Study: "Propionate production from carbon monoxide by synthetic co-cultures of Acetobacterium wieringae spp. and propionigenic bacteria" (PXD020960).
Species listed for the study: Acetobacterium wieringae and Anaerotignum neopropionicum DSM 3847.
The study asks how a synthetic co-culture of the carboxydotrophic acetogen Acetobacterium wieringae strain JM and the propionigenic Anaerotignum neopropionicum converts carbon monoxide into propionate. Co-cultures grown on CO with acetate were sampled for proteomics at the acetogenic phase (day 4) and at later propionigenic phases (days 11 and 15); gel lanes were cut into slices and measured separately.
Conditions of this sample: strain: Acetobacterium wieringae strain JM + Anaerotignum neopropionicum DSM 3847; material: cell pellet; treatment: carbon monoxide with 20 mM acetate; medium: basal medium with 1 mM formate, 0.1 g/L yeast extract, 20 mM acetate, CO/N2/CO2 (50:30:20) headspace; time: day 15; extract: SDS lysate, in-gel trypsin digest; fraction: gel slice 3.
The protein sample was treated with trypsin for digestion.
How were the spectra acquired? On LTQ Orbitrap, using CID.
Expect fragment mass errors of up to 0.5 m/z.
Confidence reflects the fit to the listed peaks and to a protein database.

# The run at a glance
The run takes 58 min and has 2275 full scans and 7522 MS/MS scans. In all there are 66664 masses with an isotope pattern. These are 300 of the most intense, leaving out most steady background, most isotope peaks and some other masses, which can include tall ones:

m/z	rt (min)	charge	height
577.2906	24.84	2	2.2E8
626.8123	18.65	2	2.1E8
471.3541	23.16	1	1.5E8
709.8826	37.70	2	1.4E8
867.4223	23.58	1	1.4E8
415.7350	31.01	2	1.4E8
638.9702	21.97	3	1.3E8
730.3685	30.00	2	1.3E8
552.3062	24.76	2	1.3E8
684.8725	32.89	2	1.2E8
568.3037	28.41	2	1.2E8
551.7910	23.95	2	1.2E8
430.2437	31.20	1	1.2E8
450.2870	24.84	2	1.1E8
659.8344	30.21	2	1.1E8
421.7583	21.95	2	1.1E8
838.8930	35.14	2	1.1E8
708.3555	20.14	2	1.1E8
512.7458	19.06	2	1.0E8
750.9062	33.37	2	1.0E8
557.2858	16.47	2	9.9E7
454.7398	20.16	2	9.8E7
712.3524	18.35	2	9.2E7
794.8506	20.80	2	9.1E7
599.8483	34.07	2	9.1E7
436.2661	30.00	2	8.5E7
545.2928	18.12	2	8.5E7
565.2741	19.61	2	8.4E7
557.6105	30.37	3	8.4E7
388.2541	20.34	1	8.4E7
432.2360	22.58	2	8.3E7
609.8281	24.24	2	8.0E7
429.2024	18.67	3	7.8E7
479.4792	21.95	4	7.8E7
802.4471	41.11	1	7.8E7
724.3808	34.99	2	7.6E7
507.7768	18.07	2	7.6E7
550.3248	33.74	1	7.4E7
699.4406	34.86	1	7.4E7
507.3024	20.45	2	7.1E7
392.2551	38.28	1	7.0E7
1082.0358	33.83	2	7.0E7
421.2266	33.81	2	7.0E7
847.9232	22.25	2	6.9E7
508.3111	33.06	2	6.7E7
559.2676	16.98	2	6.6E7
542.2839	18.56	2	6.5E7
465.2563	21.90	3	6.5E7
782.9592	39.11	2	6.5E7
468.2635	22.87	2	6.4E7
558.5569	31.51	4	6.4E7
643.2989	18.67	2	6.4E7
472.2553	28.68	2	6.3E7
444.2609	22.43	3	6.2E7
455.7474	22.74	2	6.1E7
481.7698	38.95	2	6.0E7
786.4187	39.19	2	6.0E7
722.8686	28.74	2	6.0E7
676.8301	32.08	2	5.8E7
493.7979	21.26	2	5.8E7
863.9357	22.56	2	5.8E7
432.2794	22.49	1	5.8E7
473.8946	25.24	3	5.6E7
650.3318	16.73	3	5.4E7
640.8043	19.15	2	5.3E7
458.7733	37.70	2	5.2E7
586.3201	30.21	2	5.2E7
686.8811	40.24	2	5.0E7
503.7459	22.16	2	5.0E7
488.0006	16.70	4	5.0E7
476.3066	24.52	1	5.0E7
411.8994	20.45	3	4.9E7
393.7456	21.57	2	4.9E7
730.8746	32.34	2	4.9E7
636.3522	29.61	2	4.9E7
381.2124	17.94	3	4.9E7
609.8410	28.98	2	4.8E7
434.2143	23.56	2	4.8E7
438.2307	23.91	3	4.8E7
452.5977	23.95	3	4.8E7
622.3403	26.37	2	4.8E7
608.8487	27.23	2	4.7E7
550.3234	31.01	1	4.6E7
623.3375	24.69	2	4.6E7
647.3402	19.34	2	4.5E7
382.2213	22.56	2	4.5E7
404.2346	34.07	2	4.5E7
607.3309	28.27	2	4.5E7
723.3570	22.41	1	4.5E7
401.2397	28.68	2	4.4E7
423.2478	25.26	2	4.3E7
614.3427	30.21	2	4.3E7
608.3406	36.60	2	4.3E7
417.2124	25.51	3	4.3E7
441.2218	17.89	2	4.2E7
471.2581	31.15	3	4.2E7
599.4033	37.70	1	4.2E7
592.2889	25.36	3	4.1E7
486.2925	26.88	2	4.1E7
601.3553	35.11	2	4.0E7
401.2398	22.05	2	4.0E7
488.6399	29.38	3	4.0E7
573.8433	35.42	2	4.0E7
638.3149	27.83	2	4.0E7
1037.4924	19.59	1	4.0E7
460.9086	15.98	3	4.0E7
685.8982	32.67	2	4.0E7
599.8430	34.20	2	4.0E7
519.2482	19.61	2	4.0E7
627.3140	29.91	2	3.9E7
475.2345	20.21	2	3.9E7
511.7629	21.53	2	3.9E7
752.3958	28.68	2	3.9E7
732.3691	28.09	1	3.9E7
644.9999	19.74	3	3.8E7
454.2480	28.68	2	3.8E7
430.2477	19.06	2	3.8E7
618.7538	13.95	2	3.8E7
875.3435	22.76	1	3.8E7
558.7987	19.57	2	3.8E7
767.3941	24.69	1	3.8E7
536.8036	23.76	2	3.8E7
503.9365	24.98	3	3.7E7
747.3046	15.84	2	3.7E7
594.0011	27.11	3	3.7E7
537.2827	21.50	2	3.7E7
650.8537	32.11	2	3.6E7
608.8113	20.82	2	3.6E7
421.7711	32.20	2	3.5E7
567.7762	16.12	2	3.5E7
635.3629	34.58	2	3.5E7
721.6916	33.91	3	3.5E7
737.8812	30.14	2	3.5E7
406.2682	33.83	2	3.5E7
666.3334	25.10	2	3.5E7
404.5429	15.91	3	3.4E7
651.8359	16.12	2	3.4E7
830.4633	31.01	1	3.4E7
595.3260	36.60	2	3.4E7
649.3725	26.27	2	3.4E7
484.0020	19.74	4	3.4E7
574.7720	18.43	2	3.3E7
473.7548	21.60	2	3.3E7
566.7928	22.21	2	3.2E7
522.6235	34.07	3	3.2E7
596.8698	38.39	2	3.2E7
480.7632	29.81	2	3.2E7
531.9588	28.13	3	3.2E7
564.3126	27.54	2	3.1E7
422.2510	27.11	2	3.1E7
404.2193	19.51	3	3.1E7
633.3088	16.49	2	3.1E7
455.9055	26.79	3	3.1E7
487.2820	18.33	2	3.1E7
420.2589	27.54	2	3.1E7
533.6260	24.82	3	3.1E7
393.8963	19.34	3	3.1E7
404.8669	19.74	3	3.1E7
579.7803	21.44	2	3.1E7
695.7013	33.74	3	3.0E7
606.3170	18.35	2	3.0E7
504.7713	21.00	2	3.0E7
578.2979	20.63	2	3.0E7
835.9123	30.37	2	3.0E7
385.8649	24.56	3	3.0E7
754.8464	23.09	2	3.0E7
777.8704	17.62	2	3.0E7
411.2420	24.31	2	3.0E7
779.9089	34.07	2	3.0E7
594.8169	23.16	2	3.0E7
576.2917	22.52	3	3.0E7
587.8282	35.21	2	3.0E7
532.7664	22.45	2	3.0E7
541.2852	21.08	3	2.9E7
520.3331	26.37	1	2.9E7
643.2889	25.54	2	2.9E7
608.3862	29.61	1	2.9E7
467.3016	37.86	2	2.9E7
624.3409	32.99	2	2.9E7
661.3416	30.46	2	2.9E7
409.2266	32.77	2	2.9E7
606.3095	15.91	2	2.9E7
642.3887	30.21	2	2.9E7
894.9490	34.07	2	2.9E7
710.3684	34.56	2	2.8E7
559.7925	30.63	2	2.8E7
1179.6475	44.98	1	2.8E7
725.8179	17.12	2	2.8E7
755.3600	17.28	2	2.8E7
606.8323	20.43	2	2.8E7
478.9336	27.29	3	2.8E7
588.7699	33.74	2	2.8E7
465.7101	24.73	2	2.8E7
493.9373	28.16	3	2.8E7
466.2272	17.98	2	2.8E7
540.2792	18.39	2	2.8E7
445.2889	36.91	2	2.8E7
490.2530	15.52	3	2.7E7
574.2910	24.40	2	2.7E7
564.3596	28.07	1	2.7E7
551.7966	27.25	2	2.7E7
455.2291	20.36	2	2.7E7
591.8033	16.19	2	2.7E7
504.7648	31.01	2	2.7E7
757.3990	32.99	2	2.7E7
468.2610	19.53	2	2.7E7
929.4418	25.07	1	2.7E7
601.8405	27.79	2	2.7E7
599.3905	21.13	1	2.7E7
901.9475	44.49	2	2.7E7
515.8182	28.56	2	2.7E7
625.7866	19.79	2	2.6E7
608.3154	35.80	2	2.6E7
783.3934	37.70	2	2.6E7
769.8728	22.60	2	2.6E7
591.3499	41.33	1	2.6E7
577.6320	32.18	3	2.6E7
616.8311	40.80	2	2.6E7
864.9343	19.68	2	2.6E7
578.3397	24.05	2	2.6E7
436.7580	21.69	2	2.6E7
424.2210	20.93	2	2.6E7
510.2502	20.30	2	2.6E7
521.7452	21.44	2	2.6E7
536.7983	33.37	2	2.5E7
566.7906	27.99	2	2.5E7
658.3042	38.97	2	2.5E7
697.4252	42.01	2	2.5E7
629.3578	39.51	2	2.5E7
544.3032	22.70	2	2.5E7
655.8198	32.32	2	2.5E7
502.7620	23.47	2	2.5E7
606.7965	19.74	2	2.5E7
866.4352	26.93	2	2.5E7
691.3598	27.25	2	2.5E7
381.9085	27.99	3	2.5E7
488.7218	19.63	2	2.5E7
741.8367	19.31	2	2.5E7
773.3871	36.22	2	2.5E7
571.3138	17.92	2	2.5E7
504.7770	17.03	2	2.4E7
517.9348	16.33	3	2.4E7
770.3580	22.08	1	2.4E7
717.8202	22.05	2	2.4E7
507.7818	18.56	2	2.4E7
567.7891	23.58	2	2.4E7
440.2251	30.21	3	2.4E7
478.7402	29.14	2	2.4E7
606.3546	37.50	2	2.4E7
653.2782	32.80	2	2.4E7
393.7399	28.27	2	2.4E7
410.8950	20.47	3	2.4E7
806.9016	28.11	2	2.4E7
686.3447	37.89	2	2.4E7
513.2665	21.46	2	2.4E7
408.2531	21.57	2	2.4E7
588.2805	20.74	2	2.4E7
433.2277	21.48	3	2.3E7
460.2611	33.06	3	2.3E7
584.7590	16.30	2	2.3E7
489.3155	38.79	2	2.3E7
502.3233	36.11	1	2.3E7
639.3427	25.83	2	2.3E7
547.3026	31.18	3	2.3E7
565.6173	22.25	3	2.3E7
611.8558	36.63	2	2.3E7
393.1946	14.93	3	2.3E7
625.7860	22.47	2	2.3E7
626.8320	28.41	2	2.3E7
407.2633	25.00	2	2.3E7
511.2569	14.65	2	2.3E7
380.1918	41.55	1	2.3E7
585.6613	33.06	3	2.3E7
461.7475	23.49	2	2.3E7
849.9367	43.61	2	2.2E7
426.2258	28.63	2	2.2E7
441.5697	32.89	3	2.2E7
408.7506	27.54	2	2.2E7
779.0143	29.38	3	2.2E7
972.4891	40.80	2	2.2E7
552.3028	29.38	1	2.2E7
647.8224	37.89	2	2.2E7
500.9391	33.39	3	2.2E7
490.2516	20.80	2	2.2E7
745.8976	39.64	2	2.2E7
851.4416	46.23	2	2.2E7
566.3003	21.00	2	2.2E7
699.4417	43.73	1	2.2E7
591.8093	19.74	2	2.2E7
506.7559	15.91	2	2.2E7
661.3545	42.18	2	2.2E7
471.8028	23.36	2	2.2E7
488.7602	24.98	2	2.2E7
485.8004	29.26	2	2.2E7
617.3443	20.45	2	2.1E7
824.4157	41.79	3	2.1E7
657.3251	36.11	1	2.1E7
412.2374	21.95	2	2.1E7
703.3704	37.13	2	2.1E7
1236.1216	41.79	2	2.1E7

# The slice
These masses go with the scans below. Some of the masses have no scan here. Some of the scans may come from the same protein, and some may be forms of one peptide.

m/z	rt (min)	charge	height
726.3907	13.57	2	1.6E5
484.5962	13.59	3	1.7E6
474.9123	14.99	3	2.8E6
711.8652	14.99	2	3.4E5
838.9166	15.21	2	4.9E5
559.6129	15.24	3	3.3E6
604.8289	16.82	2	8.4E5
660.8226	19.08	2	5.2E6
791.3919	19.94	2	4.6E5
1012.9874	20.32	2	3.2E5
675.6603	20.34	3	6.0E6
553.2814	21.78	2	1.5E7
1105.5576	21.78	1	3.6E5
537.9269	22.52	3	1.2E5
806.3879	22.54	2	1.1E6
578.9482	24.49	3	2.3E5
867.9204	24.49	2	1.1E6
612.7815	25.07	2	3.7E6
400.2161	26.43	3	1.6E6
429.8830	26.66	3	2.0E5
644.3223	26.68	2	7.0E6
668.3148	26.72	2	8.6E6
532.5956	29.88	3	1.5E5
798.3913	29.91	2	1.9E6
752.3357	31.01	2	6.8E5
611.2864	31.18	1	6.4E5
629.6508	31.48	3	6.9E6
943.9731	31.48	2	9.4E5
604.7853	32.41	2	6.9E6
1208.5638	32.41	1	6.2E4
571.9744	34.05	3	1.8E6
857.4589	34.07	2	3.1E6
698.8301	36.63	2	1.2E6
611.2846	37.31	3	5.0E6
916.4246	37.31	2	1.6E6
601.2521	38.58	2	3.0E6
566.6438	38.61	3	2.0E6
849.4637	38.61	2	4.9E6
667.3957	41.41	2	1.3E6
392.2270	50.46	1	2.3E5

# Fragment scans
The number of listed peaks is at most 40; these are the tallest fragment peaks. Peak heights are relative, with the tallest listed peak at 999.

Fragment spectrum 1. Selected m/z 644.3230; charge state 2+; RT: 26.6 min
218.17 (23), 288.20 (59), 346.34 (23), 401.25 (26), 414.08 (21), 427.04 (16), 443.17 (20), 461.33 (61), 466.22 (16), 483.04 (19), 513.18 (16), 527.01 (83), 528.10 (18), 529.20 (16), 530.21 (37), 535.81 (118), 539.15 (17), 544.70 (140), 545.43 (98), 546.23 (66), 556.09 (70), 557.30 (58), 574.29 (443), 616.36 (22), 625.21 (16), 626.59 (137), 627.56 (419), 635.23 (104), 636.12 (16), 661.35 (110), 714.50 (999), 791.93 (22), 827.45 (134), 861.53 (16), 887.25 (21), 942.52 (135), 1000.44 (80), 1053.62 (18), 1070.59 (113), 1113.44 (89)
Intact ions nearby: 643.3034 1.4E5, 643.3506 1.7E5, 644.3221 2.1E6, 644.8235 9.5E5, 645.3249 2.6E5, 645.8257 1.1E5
Call: GC(+57.02)QDISPEIIR
Reliability: very strong
From: Hydroxymethylpyrimidine/phosphomethylpyrimidine kinase (thiD, A0A136WHM2, Anaerotignum neopropionicum)
Fragment annotation:
714.50 y6
574.29 b5
627.56 y5
942.52 y8
827.45 y7
535.81 y9²⁺
1070.59 y9
661.35 b6
635.23 prec-H2O²⁺
1113.44 b10
527.01 y9-H2O²⁺
1000.44 b9
556.09 b5-H2O
461.33 b4
288.20 y2
530.21 y4
401.25 y3
218.17 b2
346.34 b3
887.25 b8
443.17 b4-H2O

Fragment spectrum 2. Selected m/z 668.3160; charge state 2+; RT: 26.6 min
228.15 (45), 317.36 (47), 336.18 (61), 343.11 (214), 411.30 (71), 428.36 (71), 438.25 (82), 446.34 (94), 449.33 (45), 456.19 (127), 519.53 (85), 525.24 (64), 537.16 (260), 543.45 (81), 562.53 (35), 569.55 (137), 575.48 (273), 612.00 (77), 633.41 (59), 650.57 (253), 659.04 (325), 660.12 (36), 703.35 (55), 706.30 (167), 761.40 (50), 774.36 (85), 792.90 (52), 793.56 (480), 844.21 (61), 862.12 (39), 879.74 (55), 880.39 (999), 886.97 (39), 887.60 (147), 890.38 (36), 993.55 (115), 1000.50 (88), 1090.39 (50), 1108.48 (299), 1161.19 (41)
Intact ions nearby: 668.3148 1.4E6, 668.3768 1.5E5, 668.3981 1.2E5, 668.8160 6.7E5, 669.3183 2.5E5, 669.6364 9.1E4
Call: INDLSSMEEAAR
Reliability: very strong
From: Hydroxymethylpyrimidine/phosphomethylpyrimidine kinase (thiD, A0A136WHM2, Anaerotignum neopropionicum)
Fragment annotation:
880.39 y8
793.56 y7
659.04 prec-H2O²⁺
1108.48 y10
575.48 y5
343.11 b3
706.30 y6
456.19 b4
993.55 y9
446.34 y4
438.25 b4-H2O
543.45 b5
612.00 y11²⁺
525.24 b5-H2O
761.40 b7
317.36 y3
890.38 b8

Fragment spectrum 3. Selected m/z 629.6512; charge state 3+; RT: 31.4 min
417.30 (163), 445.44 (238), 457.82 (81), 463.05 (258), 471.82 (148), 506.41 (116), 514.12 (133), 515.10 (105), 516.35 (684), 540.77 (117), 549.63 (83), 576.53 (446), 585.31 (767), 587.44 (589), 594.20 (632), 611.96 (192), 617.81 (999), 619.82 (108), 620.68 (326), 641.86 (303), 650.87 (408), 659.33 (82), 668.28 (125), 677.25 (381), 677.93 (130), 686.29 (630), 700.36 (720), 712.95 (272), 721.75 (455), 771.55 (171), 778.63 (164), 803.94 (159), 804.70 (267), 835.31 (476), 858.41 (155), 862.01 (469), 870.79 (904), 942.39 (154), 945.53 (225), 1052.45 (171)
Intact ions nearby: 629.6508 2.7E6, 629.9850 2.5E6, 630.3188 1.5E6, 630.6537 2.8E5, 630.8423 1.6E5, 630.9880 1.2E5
Call: NTHGTGC(+57.02)TLSSAIAANLAK
Reliability: very strong
From: Hydroxymethylpyrimidine/phosphomethylpyrimidine kinase (thiD, A0A136WHM2, Anaerotignum neopropionicum)
Fragment annotation:
870.79 b18²⁺
585.31 b12-H2O²⁺
700.36 y7
516.35 y5
594.20 b12²⁺
686.29 b14²⁺
587.44 y6
835.31 b17²⁺
862.01 b18-H2O²⁺
721.75 b15²⁺
650.87 b13²⁺
641.86 b13-H2O²⁺
712.95 b15-H2O²⁺
445.44 y4
945.53 y10
771.55 y8
858.41 y9
942.39 b9
471.82 b9²⁺
506.41 b10-H2O²⁺

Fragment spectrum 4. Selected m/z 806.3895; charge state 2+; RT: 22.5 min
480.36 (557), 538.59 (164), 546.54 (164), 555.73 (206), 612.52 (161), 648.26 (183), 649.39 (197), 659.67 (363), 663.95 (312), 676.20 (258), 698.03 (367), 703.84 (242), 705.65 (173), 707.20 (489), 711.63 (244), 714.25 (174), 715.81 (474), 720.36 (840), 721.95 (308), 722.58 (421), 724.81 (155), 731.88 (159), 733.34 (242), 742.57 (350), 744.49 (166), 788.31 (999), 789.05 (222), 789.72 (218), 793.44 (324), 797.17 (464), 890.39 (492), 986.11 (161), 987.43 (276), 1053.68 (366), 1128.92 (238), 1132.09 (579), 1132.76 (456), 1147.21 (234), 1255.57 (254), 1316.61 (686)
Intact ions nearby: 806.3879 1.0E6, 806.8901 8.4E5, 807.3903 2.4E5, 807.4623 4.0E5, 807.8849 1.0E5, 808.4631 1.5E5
Call: TALASDM(+15.99)LANKPSGGY
Reliability: very strong
From: Clostridial hydrophobic W (FXB42_00070, A0A5D0WVC5, Acetobacterium wieringae)
Fragment annotation:
720.36 y14²⁺
1316.61 b13
480.36 y5
890.39 b9
797.17 prec-H2O²⁺
1132.76 b11
722.58 y7
1053.68 y10
793.44 y8
663.95 y13²⁺
987.43 b10-NH3
1255.57 y12

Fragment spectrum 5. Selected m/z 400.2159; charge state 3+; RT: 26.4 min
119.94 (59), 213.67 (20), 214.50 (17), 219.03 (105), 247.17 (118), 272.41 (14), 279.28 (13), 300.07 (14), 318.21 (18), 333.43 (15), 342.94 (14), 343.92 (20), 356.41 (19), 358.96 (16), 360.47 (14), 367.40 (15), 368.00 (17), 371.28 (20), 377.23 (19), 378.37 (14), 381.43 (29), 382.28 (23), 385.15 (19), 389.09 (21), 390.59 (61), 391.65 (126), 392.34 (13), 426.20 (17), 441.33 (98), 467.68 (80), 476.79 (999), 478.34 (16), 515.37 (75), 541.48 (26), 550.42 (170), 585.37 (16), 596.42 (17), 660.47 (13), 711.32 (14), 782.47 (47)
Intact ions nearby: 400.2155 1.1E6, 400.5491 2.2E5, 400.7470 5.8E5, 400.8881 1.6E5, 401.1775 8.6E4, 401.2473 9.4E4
Call: VFAVADGLGGHR
Reliability: very strong
From: Serine/threonine phosphatase stp (stp_2, A0A1F2PIK3, Acetobacterium wieringae)
Fragment annotation:
476.79 y10²⁺
550.42 y11²⁺
391.65 y8²⁺
247.17 b2
219.03 a2
441.33 y9²⁺
467.68 y10-H2O²⁺
119.94 imm. F
782.47 y8
541.48 y11-H2O²⁺

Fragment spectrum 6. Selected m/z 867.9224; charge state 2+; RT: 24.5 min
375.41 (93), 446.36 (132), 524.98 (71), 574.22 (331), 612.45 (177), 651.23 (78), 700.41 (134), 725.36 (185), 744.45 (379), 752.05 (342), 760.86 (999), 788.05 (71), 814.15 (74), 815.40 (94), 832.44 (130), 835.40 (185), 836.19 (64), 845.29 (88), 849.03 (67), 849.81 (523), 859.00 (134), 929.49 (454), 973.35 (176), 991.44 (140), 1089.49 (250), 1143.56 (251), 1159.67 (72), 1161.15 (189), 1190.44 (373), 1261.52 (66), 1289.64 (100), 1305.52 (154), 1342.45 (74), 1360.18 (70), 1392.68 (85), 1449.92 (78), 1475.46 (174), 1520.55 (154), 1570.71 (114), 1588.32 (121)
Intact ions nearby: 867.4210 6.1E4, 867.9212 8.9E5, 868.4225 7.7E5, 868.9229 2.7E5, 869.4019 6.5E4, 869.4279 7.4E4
Call: TIAGSDTC(+57.02)GGAGIQADLK
Reliability: very strong
From: Hydroxymethylpyrimidine/phosphomethylpyrimidine kinase (thiD, A0A136WHM2, Anaerotignum neopropionicum)
Fragment annotation:
760.86 y16²⁺
929.49 y10
744.45 y7
1190.44 y12
752.05 y16-H2O²⁺
574.22 y5
1143.56 b13-H2O
1089.49 y11
725.36 y15²⁺
973.35 b11-H2O
1475.46 b16
1305.52 y13
1520.55 y16
991.44 b11
859.00 prec-H2O²⁺
446.36 y4
1570.71 b17-H2O
1289.64 b14
815.40 y8
375.41 y3
845.29 b9-H2O
1392.68 y14
1342.45 b15-H2O
788.05 b8-H2O
1261.52 a14

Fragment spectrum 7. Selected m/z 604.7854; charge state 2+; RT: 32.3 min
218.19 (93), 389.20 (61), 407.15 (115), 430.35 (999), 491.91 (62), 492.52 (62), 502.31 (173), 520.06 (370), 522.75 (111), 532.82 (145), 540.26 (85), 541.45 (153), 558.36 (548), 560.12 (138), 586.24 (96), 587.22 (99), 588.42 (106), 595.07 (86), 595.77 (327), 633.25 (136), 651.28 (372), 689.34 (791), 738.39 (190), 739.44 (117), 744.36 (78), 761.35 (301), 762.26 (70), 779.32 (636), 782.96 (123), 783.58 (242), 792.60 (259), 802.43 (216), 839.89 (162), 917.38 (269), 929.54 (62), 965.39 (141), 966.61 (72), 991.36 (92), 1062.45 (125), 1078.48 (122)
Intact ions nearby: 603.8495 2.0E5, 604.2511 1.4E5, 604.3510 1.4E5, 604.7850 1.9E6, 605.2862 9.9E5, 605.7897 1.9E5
Call: SGFDLMQPDAK
Reliability: very strong
From: Hydroxymethylpyrimidine/phosphomethylpyrimidine kinase (thiD, A0A136WHM2, Anaerotignum neopropionicum)
Fragment annotation:
430.35 y4
689.34 y6
779.32 b7
558.36 y5
651.28 b6
595.77 prec-H2O²⁺
761.35 b7-H2O
917.38 y8
802.43 y7
502.31 b5-H2O
532.82 y9²⁺
633.25 b6-H2O
1062.45 b10
407.15 b4
218.19 y2
991.36 b9
540.26 y5-H2O
389.20 b4-H2O

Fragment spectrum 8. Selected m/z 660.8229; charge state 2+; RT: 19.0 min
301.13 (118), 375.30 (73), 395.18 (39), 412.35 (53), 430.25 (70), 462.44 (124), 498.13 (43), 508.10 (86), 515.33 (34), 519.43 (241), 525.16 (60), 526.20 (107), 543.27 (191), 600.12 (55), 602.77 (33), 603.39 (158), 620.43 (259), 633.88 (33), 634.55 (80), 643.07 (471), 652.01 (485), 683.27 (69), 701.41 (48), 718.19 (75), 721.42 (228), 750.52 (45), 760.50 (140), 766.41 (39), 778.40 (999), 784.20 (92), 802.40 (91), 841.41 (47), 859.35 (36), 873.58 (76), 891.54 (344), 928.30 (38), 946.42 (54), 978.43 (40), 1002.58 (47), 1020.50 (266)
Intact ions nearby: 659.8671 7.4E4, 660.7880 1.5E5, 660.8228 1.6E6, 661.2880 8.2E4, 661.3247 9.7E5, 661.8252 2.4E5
Call: NGEELGTTGSSLR
Reliability: very strong
From: Clostridial hydrophobic W (FXB42_00070, A0A5D0WVC5, Acetobacterium wieringae)
Fragment annotation:
778.40 y8
652.01 prec-H2O²⁺
891.54 y9
1020.50 y10
620.43 y6
519.43 y5
721.42 y7
543.27 b5
603.39 y6-NH3
760.50 y8-H2O
462.44 y4
301.13 b3
526.20 b5-NH3
802.40 b8
873.58 y9-H2O
375.30 y3
430.25 b4
683.27 b7-H2O
525.16 b5-H2O
946.42 b10
701.41 b7
841.41 b9-H2O
1002.58 y10-H2O
859.35 b9
515.33 a5

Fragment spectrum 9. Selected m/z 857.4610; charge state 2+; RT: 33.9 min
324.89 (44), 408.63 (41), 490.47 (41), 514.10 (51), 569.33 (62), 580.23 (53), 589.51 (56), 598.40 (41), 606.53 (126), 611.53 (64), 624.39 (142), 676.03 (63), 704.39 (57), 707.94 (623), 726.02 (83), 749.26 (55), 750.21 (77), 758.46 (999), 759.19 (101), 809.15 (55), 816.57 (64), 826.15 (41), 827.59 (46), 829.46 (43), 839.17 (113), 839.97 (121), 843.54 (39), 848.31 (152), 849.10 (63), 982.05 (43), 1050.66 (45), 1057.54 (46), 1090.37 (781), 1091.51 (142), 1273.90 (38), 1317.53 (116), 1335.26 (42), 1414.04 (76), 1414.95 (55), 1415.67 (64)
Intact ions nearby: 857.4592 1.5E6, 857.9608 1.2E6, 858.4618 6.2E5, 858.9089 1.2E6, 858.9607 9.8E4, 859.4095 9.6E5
Call: VVTPNLPEAEVITGM(+15.99)K
Reliability: strong
From: Hydroxymethylpyrimidine/phosphomethylpyrimidine kinase (thiD, A0A136WHM2, Anaerotignum neopropionicum)
Fragment annotation:
758.46 y14²⁺
1090.37 y10
707.94 y13²⁺
848.31 prec-H2O²⁺
1091.51 y10 isotope
624.39 b6
606.53 b6-H2O
1317.53 y12
704.39 b7-NH3
1050.66 b10

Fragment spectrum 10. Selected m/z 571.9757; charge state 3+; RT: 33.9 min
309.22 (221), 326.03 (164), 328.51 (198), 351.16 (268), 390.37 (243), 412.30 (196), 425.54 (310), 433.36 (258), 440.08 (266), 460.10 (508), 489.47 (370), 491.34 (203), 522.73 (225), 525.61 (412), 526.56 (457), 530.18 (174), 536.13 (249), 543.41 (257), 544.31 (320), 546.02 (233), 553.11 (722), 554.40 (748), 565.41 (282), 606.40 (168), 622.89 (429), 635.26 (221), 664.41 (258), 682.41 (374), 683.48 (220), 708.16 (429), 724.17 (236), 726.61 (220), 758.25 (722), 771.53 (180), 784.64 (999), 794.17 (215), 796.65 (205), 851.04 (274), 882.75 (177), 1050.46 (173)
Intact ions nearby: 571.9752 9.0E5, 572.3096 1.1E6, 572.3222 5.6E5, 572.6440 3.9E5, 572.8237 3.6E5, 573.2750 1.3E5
The same neutral mass as scan 9, in a different charge state and at about the same time. The peaks in common include that scan's b10, y13²⁺ and y14²⁺.
Call: VVTPNLPEAEVITGM(+15.99)K
Reliability: strong
From: Hydroxymethylpyrimidine/phosphomethylpyrimidine kinase (thiD, A0A136WHM2, Anaerotignum neopropionicum)
Fragment annotation:
784.64 b15²⁺
758.25 y14²⁺
622.89 b12-H2O²⁺
708.16 y13²⁺
525.61 b10²⁺
682.41 b13²⁺
425.54 b8²⁺
565.41 y5
351.16 y3
664.41 y6
546.02 y10²⁺
1050.46 b10
606.40 b6-H2O

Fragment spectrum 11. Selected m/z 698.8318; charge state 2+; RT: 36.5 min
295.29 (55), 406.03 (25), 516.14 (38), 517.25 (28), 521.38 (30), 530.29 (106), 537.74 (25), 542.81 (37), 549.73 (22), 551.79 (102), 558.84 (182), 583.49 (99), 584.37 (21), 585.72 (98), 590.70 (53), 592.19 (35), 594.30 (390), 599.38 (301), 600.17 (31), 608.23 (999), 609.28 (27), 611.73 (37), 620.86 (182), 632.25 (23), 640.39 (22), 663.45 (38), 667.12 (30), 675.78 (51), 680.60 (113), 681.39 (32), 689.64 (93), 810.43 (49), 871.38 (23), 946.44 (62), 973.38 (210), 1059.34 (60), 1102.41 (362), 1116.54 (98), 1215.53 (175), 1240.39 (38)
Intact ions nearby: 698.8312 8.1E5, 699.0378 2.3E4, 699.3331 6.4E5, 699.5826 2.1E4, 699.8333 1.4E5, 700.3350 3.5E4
Call: GVGPTNHFYELY
Reliability: very strong
From: Hydroxymethylpyrimidine/phosphomethylpyrimidine kinase (thiD, A0A136WHM2, Anaerotignum neopropionicum)
Fragment annotation:
608.23 b11²⁺
1102.41 b10
599.38 b11-H2O²⁺
973.38 b9
620.86 y10²⁺
1215.53 b11
551.79 b10²⁺
583.49 y9-H2O²⁺
689.64 prec-H2O²⁺
295.29 y2
810.43 b8
1240.39 y10
663.45 b7
592.19 y9²⁺
871.38 y6

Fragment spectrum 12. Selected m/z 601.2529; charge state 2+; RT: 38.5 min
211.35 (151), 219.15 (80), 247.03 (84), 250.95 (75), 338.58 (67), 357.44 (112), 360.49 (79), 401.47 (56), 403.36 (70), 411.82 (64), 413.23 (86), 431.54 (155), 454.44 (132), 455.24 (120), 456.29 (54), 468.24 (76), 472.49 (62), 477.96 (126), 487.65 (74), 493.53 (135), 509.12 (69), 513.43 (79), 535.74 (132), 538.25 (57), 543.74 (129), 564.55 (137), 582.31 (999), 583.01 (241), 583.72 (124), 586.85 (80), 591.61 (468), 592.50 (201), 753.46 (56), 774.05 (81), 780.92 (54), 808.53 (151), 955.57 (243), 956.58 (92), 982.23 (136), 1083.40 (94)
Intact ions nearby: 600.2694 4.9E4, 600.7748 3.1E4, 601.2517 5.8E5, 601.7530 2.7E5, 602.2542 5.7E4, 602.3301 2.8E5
Call: DMFDDFANAR
Reliability: very strong
From: Clostridial hydrophobic W (FXB42_00070, A0A5D0WVC5, Acetobacterium wieringae)
Fragment annotation:
955.57 y8
431.54 y4
808.53 y7
543.74 y9²⁺
413.23 y4-H2O
247.03 b2
219.15 a2
360.49 y3
509.12 b4
753.46 b6-H2O

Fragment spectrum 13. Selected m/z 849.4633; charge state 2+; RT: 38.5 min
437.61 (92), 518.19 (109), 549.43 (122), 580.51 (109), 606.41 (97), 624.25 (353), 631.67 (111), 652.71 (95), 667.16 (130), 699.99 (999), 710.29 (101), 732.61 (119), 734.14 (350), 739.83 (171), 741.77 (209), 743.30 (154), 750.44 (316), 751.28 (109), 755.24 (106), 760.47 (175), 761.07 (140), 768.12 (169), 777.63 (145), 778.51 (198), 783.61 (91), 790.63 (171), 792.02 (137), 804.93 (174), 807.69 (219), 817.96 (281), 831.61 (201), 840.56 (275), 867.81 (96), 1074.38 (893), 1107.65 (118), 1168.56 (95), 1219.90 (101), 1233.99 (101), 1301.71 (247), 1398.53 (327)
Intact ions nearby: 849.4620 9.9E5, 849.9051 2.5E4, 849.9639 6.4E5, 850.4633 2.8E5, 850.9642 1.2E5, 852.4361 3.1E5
Against scan 10, this peptide measures about 15.99 Da lighter. Shifted by that mass, divided by the ion's charge: scan 10's y5 to 549.43, y13²⁺ to 699.99, y14²⁺ to 750.44.
Call: VVTPNLPEAEVITGMK
Reliability: strong
From: Hydroxymethylpyrimidine/phosphomethylpyrimidine kinase (thiD, A0A136WHM2, Anaerotignum neopropionicum)
Fragment annotation:
699.99 y13²⁺
1074.38 y10
624.25 b6
1398.53 y13
750.44 y14²⁺
840.56 prec-H2O²⁺
1301.71 y12
777.63 y7
549.43 y5
606.41 b6-H2O

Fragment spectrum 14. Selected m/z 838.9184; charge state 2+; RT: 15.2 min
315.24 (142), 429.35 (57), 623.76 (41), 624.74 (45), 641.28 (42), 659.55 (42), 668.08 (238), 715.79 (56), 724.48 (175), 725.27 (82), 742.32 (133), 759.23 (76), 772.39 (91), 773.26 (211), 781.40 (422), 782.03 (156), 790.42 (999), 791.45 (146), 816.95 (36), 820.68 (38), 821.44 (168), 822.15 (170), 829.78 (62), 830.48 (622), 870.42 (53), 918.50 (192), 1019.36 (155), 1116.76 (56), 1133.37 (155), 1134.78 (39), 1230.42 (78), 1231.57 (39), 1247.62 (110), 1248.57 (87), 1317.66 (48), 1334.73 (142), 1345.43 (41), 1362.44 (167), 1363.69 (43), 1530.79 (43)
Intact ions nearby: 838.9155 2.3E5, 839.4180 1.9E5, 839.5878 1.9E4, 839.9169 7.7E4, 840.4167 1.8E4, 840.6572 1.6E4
Call: DNLSNNTKPTYNPAK
Reliability: very strong
From: Clostridial hydrophobic W (FXB42_00070, A0A5D0WVC5, Acetobacterium wieringae)
Fragment annotation:
790.42 y7
781.40 y14²⁺
668.08 y12²⁺
918.50 y8
724.48 y13²⁺
1362.44 b12
1133.37 y10
1019.36 y9
791.45 y7 isotope
315.24 y3 or a3
1334.73 y12
742.32 b7-NH3
1247.62 y11
772.39 y7-H2O or y14-H2O²⁺
759.23 b7
829.78 prec-H2O²⁺
429.35 y4
870.42 b8-NH3
1317.66 y12-NH3
1530.79 b14
641.28 b6-NH3
1345.43 b12-NH3

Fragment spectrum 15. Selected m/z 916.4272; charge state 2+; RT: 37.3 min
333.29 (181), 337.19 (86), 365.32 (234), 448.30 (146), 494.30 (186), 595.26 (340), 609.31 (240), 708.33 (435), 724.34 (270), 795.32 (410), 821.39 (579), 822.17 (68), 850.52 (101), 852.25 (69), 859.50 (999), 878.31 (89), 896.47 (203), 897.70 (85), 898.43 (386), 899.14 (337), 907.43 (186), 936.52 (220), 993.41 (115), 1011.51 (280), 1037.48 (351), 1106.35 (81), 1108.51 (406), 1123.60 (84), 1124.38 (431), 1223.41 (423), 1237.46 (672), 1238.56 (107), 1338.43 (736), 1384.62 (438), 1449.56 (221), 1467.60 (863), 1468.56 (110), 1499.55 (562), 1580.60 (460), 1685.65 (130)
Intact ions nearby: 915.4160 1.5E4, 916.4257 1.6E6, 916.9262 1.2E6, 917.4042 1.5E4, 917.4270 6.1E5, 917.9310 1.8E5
Call: GGHLEDDATDLLFDGEK
Reliability: very strong
From: Hydroxymethylpyrimidine/phosphomethylpyrimidine kinase (thiD, A0A136WHM2, Anaerotignum neopropionicum)
Fragment annotation:
859.50 y15²⁺
1467.60 y13
1338.43 y12
1237.46 b12
821.39 y7
1499.55 b14
1580.60 y14
1384.62 b13
708.33 y6
1124.38 b11
1223.41 y11
795.32 b8
1108.51 y10
1037.48 y9
595.26 y5
1011.51 b10
724.34 b7
609.31 b6
365.32 b4
1449.56 y13-H2O
936.52 y8
896.47 b9
907.43 prec-H2O²⁺
494.30 b5
333.29 y3
448.30 y4
1685.65 b16
993.41 b10-H2O
1468.56 y13 isotope
1238.56 b12 isotope
850.52 y15-H2O²⁺
878.31 b9-H2O
337.19 a4
1106.35 b11-H2O

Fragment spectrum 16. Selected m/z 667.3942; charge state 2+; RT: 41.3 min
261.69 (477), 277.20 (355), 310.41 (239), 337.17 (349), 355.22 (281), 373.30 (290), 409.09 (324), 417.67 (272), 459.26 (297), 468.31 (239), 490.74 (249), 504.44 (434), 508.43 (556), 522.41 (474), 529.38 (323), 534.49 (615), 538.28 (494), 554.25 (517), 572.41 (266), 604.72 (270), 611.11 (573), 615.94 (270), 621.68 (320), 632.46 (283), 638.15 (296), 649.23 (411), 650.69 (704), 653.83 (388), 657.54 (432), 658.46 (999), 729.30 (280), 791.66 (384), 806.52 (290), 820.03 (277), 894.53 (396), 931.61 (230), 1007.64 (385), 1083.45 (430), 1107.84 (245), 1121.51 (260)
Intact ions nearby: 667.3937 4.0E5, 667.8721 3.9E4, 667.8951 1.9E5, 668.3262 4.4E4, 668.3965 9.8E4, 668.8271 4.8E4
Call: unknown

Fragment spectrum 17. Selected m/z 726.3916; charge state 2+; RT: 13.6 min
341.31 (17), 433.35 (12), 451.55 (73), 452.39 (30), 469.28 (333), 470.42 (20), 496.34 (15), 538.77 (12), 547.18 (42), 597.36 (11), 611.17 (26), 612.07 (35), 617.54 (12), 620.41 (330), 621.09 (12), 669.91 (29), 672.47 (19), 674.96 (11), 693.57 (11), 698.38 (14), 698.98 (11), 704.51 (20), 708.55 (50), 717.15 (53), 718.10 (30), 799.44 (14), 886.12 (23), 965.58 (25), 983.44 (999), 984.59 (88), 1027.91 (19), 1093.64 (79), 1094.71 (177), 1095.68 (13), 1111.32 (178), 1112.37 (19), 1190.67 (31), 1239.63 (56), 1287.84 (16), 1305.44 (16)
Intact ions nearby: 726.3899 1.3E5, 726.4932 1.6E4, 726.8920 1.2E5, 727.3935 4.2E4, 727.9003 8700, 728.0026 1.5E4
Call: IVKQPSTTTAYDK
Reliability: very strong
From: Clostridial hydrophobic W (FXB42_00070, A0A5D0WVC5, Acetobacterium wieringae)
Fragment annotation:
983.44 y9
469.28 b4
620.41 y11²⁺
1111.32 y10
1094.71 y10-NH3
984.59 y9 isotope
1093.64 y10-H2O
1239.63 y11
547.18 y10-H2O²⁺
1190.67 b11
669.91 y12²⁺
965.58 y9-H2O
470.42 b4 isotope
1112.37 y10 isotope
1095.68 y10-NH3 isotope

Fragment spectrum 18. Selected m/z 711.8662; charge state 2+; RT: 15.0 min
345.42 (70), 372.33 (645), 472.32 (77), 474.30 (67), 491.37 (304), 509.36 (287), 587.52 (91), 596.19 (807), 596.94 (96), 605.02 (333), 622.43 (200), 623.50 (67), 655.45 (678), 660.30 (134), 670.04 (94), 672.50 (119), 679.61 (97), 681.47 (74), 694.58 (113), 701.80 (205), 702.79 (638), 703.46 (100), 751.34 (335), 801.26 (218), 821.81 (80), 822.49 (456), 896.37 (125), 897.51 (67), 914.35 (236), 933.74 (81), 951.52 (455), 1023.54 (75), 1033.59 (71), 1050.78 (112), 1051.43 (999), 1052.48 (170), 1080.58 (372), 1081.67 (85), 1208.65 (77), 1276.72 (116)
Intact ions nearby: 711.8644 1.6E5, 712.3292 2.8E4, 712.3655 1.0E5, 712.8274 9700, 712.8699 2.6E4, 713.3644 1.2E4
Call: ITQEEAEIHPQK
Reliability: very strong
From: Serine/threonine phosphatase stp (stp_2, A0A1F2PIK3, Acetobacterium wieringae)
Fragment annotation:
1051.43 b9
655.45 y11²⁺
372.33 y3
702.79 prec-H2O²⁺
822.49 y7
951.52 y8
1080.58 y9
751.34 y6
605.02 y10²⁺
491.37 y4-H2O
509.36 y4
914.35 b8
801.26 b7
622.43 y5
1052.48 b9 isotope
896.37 b8-H2O
672.50 b6
1276.72 b11
1081.67 y9 isotope
472.32 b4
1208.65 y10
1023.54 a9
1033.59 b9-H2O
623.50 y5 isotope

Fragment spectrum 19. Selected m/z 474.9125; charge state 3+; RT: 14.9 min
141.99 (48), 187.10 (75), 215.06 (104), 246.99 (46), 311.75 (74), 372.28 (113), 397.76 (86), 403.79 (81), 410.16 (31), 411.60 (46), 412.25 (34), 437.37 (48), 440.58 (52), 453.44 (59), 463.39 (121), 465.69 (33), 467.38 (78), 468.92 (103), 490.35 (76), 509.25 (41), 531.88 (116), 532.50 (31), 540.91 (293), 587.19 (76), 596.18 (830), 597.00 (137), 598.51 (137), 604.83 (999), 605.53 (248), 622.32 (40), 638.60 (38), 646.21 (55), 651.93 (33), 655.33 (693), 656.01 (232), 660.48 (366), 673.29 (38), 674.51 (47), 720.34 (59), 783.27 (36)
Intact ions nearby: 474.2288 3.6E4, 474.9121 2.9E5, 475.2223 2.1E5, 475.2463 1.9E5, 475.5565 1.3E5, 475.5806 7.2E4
Same neutral mass as scan 18, at another charge and at about the same time. Recurring here: scan 18's y3, y4, y5, y10²⁺ and y11²⁺.
Call: ITQEEAEIHPQK
Reliability: very strong
From: Serine/threonine phosphatase stp (stp_2, A0A1F2PIK3, Acetobacterium wieringae)
Fragment annotation:
604.83 y10²⁺
655.33 y11²⁺
540.91 y9²⁺
531.88 y9-H2O²⁺
372.28 y3
215.06 b2
468.92 prec-H2O³⁺
403.79 y10³⁺
509.25 y4
622.32 y5

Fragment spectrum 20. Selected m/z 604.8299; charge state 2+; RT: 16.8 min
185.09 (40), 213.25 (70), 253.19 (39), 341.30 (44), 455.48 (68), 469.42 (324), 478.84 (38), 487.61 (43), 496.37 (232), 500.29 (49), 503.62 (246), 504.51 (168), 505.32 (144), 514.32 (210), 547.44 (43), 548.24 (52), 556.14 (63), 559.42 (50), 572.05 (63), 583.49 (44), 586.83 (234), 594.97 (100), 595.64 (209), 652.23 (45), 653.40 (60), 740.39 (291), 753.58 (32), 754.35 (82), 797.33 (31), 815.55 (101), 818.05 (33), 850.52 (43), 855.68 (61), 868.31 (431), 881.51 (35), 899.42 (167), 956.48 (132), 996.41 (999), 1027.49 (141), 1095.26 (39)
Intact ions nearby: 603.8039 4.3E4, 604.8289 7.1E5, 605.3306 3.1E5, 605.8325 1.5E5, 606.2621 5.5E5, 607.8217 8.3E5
Compared with scan 17, this peptide measures about 243.12 Da lighter. Recurring here: scan 17's b4. Shifted by that mass: that scan's y9 to 740.39 (y7 here), y10 to 868.31 (y8 here), y11 to 996.41 (y9 here).
Call: IVKQPSTTTAY
Reliability: very strong
From: Clostridial hydrophobic W (FXB42_00070, A0A5D0WVC5, Acetobacterium wieringae)
Fragment annotation:
996.41 y9
868.31 y8
469.42 b4
740.39 y7
514.32 b10²⁺
595.64 prec-H2O²⁺
1027.49 b10
956.48 b9
754.35 b7
213.25 b2
556.14 y5
855.68 b8
653.40 b6
341.30 b3
850.52 y8-H2O
185.09 a2
253.19 y2

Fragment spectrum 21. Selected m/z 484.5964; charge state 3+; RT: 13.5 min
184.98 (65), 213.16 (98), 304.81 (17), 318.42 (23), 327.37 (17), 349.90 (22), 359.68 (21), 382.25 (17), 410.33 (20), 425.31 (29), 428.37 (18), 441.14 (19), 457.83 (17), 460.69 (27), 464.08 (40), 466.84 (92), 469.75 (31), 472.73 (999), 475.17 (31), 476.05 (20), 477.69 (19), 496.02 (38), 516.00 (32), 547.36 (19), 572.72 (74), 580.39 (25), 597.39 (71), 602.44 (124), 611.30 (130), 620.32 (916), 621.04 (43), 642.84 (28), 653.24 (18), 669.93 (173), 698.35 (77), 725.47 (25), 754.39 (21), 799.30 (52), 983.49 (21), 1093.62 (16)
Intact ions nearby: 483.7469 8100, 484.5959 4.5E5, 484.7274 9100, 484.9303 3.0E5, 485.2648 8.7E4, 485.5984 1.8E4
Same neutral mass as scan 17, at another charge and at about the same time. The peaks in common include that scan's y9, y11²⁺ and y12²⁺.
Call: IVKQPSTTTAYDK
Reliability: very strong
From: Clostridial hydrophobic W (FXB42_00070, A0A5D0WVC5, Acetobacterium wieringae)
Fragment annotation:
620.32 y11²⁺
669.93 y12²⁺
611.30 y11-H2O²⁺
213.16 b2
698.35 y6
597.39 y5
799.30 y7
469.75 b9-H2O²⁺
425.31 y3
580.39 y5-NH3
318.42 b6-H2O²⁺
349.90 y6²⁺
983.49 y9
754.39 b7

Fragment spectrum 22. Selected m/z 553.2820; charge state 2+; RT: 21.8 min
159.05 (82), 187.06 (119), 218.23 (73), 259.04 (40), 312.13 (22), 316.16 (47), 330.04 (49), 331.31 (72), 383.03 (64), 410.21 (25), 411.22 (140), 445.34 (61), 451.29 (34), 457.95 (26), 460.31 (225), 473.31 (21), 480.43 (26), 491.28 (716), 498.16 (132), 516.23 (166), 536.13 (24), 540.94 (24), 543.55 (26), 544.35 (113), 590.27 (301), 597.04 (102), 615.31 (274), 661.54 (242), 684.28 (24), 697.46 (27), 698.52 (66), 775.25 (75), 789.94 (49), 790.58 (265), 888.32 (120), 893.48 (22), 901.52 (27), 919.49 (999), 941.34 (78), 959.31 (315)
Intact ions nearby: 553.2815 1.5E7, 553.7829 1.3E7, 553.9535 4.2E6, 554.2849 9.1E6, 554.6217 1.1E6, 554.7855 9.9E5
Call: SVEEAVC(+57.02)IAK
Reliability: very strong
From: Hydroxymethylpyrimidine/phosphomethylpyrimidine kinase (thiD, A0A136WHM2, Anaerotignum neopropionicum)
Fragment annotation:
919.49 y8
491.28 y4
959.31 b9
590.27 y5
615.31 b6
790.58 y7
661.54 y6
460.31 y8²⁺
516.23 b5
498.16 b5-H2O
888.32 b8
187.06 b2
544.35 prec-H2O²⁺
159.05 a2
941.34 b9-H2O
775.25 b7
218.23 y2
331.31 y3
445.34 b4
316.16 b3
901.52 y8-H2O
473.31 y4-H2O

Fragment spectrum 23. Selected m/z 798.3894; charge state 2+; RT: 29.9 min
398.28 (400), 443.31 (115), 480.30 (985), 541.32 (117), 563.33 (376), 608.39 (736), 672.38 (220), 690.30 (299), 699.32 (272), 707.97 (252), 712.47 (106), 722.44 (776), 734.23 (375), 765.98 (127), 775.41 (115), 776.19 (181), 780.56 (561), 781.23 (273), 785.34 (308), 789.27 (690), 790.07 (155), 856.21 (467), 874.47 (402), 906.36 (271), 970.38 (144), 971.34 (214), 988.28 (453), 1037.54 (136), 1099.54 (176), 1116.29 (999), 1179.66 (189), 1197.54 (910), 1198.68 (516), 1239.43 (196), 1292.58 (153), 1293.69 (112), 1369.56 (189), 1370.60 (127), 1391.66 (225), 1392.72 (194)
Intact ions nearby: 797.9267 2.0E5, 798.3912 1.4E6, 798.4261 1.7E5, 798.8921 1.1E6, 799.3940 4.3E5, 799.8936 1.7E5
Compared with scan 4, the neutral mass is about 16.00 Da lighter. Shared peaks include that scan's y5 and y7. Shifted by that mass, divided by the ion's charge: scan 4's b9 to 874.47, y10 to 1037.54, y12 to 1239.43, y14²⁺ to 712.47.
Call: TALASDMLANKPSGGY
Reliability: very strong
From: Clostridial hydrophobic W (FXB42_00070, A0A5D0WVC5, Acetobacterium wieringae)
Fragment annotation:
480.30 y5
722.44 y7
608.39 y6
789.27 prec-H2O²⁺
988.28 b10
874.47 b9
785.34 b8-H2O
690.30 b7
906.36 y9
707.97 b15²⁺
672.38 b7-H2O
971.34 b10-NH3
1239.43 y12
1099.54 b11-NH3
1292.58 y13-H2O
970.38 b10-H2O
1037.54 y10
541.32 b6-H2O
775.41 y8-H2O or a8
1293.69 y13-H2O isotope
712.47 y14²⁺

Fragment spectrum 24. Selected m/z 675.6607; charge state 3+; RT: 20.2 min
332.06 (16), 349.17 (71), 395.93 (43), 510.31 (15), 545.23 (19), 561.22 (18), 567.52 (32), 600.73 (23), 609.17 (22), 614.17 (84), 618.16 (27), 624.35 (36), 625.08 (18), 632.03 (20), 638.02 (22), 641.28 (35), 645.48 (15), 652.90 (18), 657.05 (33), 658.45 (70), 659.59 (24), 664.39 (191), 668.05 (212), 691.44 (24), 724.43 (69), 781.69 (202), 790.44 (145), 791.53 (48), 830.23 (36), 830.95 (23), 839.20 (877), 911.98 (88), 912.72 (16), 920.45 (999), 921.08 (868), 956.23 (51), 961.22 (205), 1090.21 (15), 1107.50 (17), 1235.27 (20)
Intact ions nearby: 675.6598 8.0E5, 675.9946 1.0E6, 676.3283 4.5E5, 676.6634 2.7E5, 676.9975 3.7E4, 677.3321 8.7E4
Relative to scan 14, this peptide measures about 348.14 Da heavier. The peaks in common include that scan's y7, y12²⁺, y13²⁺ and y14²⁺. Moved by the same mass: scan 14's b7 to 1107.50 (b10 here).
Call: NAYDNLSNNTKPTYNPAK
Reliability: very strong
From: Clostridial hydrophobic W (FXB42_00070, A0A5D0WVC5, Acetobacterium wieringae)
Fragment annotation:
920.45 y16²⁺
839.20 y15²⁺
668.05 y12²⁺
781.69 y14²⁺
790.44 y7
614.17 y16³⁺
349.17 b3
724.43 y13²⁺
956.23 y17²⁺
791.53 y7 isotope
395.93 y7²⁺
624.35 y11²⁺
567.52 y10²⁺
618.16 b11²⁺
691.44 b6
1107.50 b10

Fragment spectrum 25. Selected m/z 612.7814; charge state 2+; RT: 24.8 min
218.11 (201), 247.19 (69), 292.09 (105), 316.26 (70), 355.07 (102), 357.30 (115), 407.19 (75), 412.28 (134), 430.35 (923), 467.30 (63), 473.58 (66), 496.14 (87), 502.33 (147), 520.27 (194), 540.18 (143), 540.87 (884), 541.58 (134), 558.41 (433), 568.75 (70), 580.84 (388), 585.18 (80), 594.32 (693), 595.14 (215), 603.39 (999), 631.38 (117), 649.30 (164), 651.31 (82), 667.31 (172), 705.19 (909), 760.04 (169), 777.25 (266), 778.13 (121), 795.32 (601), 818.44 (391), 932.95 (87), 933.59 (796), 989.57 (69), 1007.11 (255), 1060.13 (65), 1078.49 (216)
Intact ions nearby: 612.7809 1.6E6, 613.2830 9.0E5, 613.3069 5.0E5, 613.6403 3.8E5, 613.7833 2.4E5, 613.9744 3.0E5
Against scan 7, this peptide measures about 15.99 Da heavier. The peaks in common include that scan's b4, y2, y4 and y5. Moved by the same mass: scan 7's b6 to 667.31, b7 to 795.32, b10 to 1078.49, y6 to 705.19, y7 to 818.44.
Call: SGFDLM(+15.99)QPDAK
Reliability: very strong
From: Hydroxymethylpyrimidine/phosphomethylpyrimidine kinase (thiD, A0A136WHM2, Anaerotignum neopropionicum)
Fragment annotation:
603.39 prec-H2O²⁺
430.35 y4
705.19 y6
540.87 y9²⁺
933.59 y8
795.32 b7
558.41 y5
818.44 y7
777.25 b7-H2O
1078.49 b10
218.11 y2
520.27 b5
667.31 b6
649.30 b6-H2O
502.33 b5-H2O
412.28 y4-H2O
778.13 b7-H2O isotope
292.09 b3
407.19 b4
316.26 y3-NH3
989.57 b9-H2O
467.30 y8²⁺

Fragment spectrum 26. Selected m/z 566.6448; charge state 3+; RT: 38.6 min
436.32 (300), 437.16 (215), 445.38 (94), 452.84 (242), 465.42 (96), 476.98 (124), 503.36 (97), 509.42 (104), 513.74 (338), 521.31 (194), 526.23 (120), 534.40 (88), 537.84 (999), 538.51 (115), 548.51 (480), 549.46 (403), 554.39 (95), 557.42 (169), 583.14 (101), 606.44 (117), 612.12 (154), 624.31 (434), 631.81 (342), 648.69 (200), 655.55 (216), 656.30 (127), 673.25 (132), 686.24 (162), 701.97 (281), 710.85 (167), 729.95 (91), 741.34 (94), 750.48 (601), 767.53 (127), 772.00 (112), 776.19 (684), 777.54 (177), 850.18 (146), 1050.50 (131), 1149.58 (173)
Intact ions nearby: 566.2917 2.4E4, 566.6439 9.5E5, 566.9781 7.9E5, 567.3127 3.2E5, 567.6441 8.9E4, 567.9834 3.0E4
Same neutral mass as scan 13, at another charge and at about the same time. Shared peaks include that scan's b6, y7 and y14²⁺.
Call: VVTPNLPEAEVITGMK
Reliability: strong
From: Hydroxymethylpyrimidine/phosphomethylpyrimidine kinase (thiD, A0A136WHM2, Anaerotignum neopropionicum)
Fragment annotation:
537.84 y10²⁺
776.19 b15²⁺
750.48 y14²⁺
624.31 b6
631.81 b12²⁺
436.32 y4
701.97 b14-H2O²⁺
777.54 y7
1149.58 b11
710.85 b14²⁺
1050.50 b10
767.53 b15-H2O²⁺
526.23 b10²⁺
606.44 b6-H2O

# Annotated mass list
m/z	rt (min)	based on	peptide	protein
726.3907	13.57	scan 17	IVKQPSTTTAYDK	Clostridial hydrophobic W (A0A5D0WVC5)
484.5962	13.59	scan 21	IVKQPSTTTAYDK	Clostridial hydrophobic W (A0A5D0WVC5)
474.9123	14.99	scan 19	ITQEEAEIHPQK	Serine/threonine phosphatase stp (A0A1F2PIK3)
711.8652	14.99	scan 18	ITQEEAEIHPQK	Serine/threonine phosphatase stp (A0A1F2PIK3)
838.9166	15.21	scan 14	DNLSNNTKPTYNPAK	Clostridial hydrophobic W (A0A5D0WVC5)
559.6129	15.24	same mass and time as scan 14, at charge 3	DNLSNNTKPTYNPAK	Clostridial hydrophobic W (A0A5D0WVC5)
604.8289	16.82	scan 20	IVKQPSTTTAY	Clostridial hydrophobic W (A0A5D0WVC5)
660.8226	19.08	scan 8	NGEELGTTGSSLR	Clostridial hydrophobic W (A0A5D0WVC5)
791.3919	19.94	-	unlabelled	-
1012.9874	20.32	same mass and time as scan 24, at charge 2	NAYDNLSNNTKPTYNPAK	Clostridial hydrophobic W (A0A5D0WVC5)
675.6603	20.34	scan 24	NAYDNLSNNTKPTYNPAK	Clostridial hydrophobic W (A0A5D0WVC5)
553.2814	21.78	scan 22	SVEEAVC(+57.02)IAK	thiD
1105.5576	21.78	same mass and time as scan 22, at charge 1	SVEEAVC(+57.02)IAK	thiD
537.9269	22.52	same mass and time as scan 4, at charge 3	TALASDM(+15.99)LANKPSGGY	Clostridial hydrophobic W (A0A5D0WVC5)
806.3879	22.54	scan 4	TALASDM(+15.99)LANKPSGGY	Clostridial hydrophobic W (A0A5D0WVC5)
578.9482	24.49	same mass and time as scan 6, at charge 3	TIAGSDTC(+57.02)GGAGIQADLK	thiD
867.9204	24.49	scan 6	TIAGSDTC(+57.02)GGAGIQADLK	thiD
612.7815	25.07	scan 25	SGFDLM(+15.99)QPDAK	thiD
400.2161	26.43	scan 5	VFAVADGLGGHR	Serine/threonine phosphatase stp (A0A1F2PIK3)
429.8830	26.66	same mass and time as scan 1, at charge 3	GC(+57.02)QDISPEIIR	thiD
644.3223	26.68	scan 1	GC(+57.02)QDISPEIIR	thiD
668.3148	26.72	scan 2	INDLSSMEEAAR	thiD
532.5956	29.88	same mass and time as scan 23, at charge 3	TALASDMLANKPSGGY	Clostridial hydrophobic W (A0A5D0WVC5)
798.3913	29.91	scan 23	TALASDMLANKPSGGY	Clostridial hydrophobic W (A0A5D0WVC5)
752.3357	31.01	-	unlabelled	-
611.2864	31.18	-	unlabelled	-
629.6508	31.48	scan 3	NTHGTGC(+57.02)TLSSAIAANLAK	thiD
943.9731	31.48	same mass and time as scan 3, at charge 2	NTHGTGC(+57.02)TLSSAIAANLAK	thiD
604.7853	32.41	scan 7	SGFDLMQPDAK	thiD
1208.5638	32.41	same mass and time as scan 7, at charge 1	SGFDLMQPDAK	thiD
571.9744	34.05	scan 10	VVTPNLPEAEVITGM(+15.99)K	thiD
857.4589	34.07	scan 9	VVTPNLPEAEVITGM(+15.99)K	thiD
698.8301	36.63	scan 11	GVGPTNHFYELY	thiD
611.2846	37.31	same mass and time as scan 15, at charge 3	GGHLEDDATDLLFDGEK	thiD
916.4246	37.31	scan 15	GGHLEDDATDLLFDGEK	thiD
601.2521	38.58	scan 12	DMFDDFANAR	Clostridial hydrophobic W (A0A5D0WVC5)
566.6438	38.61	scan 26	VVTPNLPEAEVITGMK	thiD
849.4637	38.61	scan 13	VVTPNLPEAEVITGMK	thiD
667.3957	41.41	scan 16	unlabelled	-
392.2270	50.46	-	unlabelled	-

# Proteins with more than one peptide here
- Scans 1, 2, 3, 6, 7, 9, 10, 11, 13, 15, 22, 25 and 26: 9 peptides of Hydroxymethylpyrimidine/phosphomethylpyrimidine kinase (thiD, A0A136WHM2, Anaerotignum neopropionicum). These scans cover residues 6-23, 49-59, 110-120, 133-160, 174-190, 203-221, 224-233 and 249-260 of its 271 residues.
- Scans 4, 8, 12, 14, 17, 20, 21, 23 and 24: 7 peptides of Clostridial hydrophobic W (FXB42_00070, A0A5D0WVC5, Acetobacterium wieringae). These scans cover residues 163-175, 183-195, 477-492, 500-509 and 570-587 of its 621 residues.
- Scans 5, 18 and 19: 2 peptides of Serine/threonine phosphatase stp (stp_2, A0A1F2PIK3, Acetobacterium wieringae). These scans cover residues 34-45 and 149-160 of its 248 residues.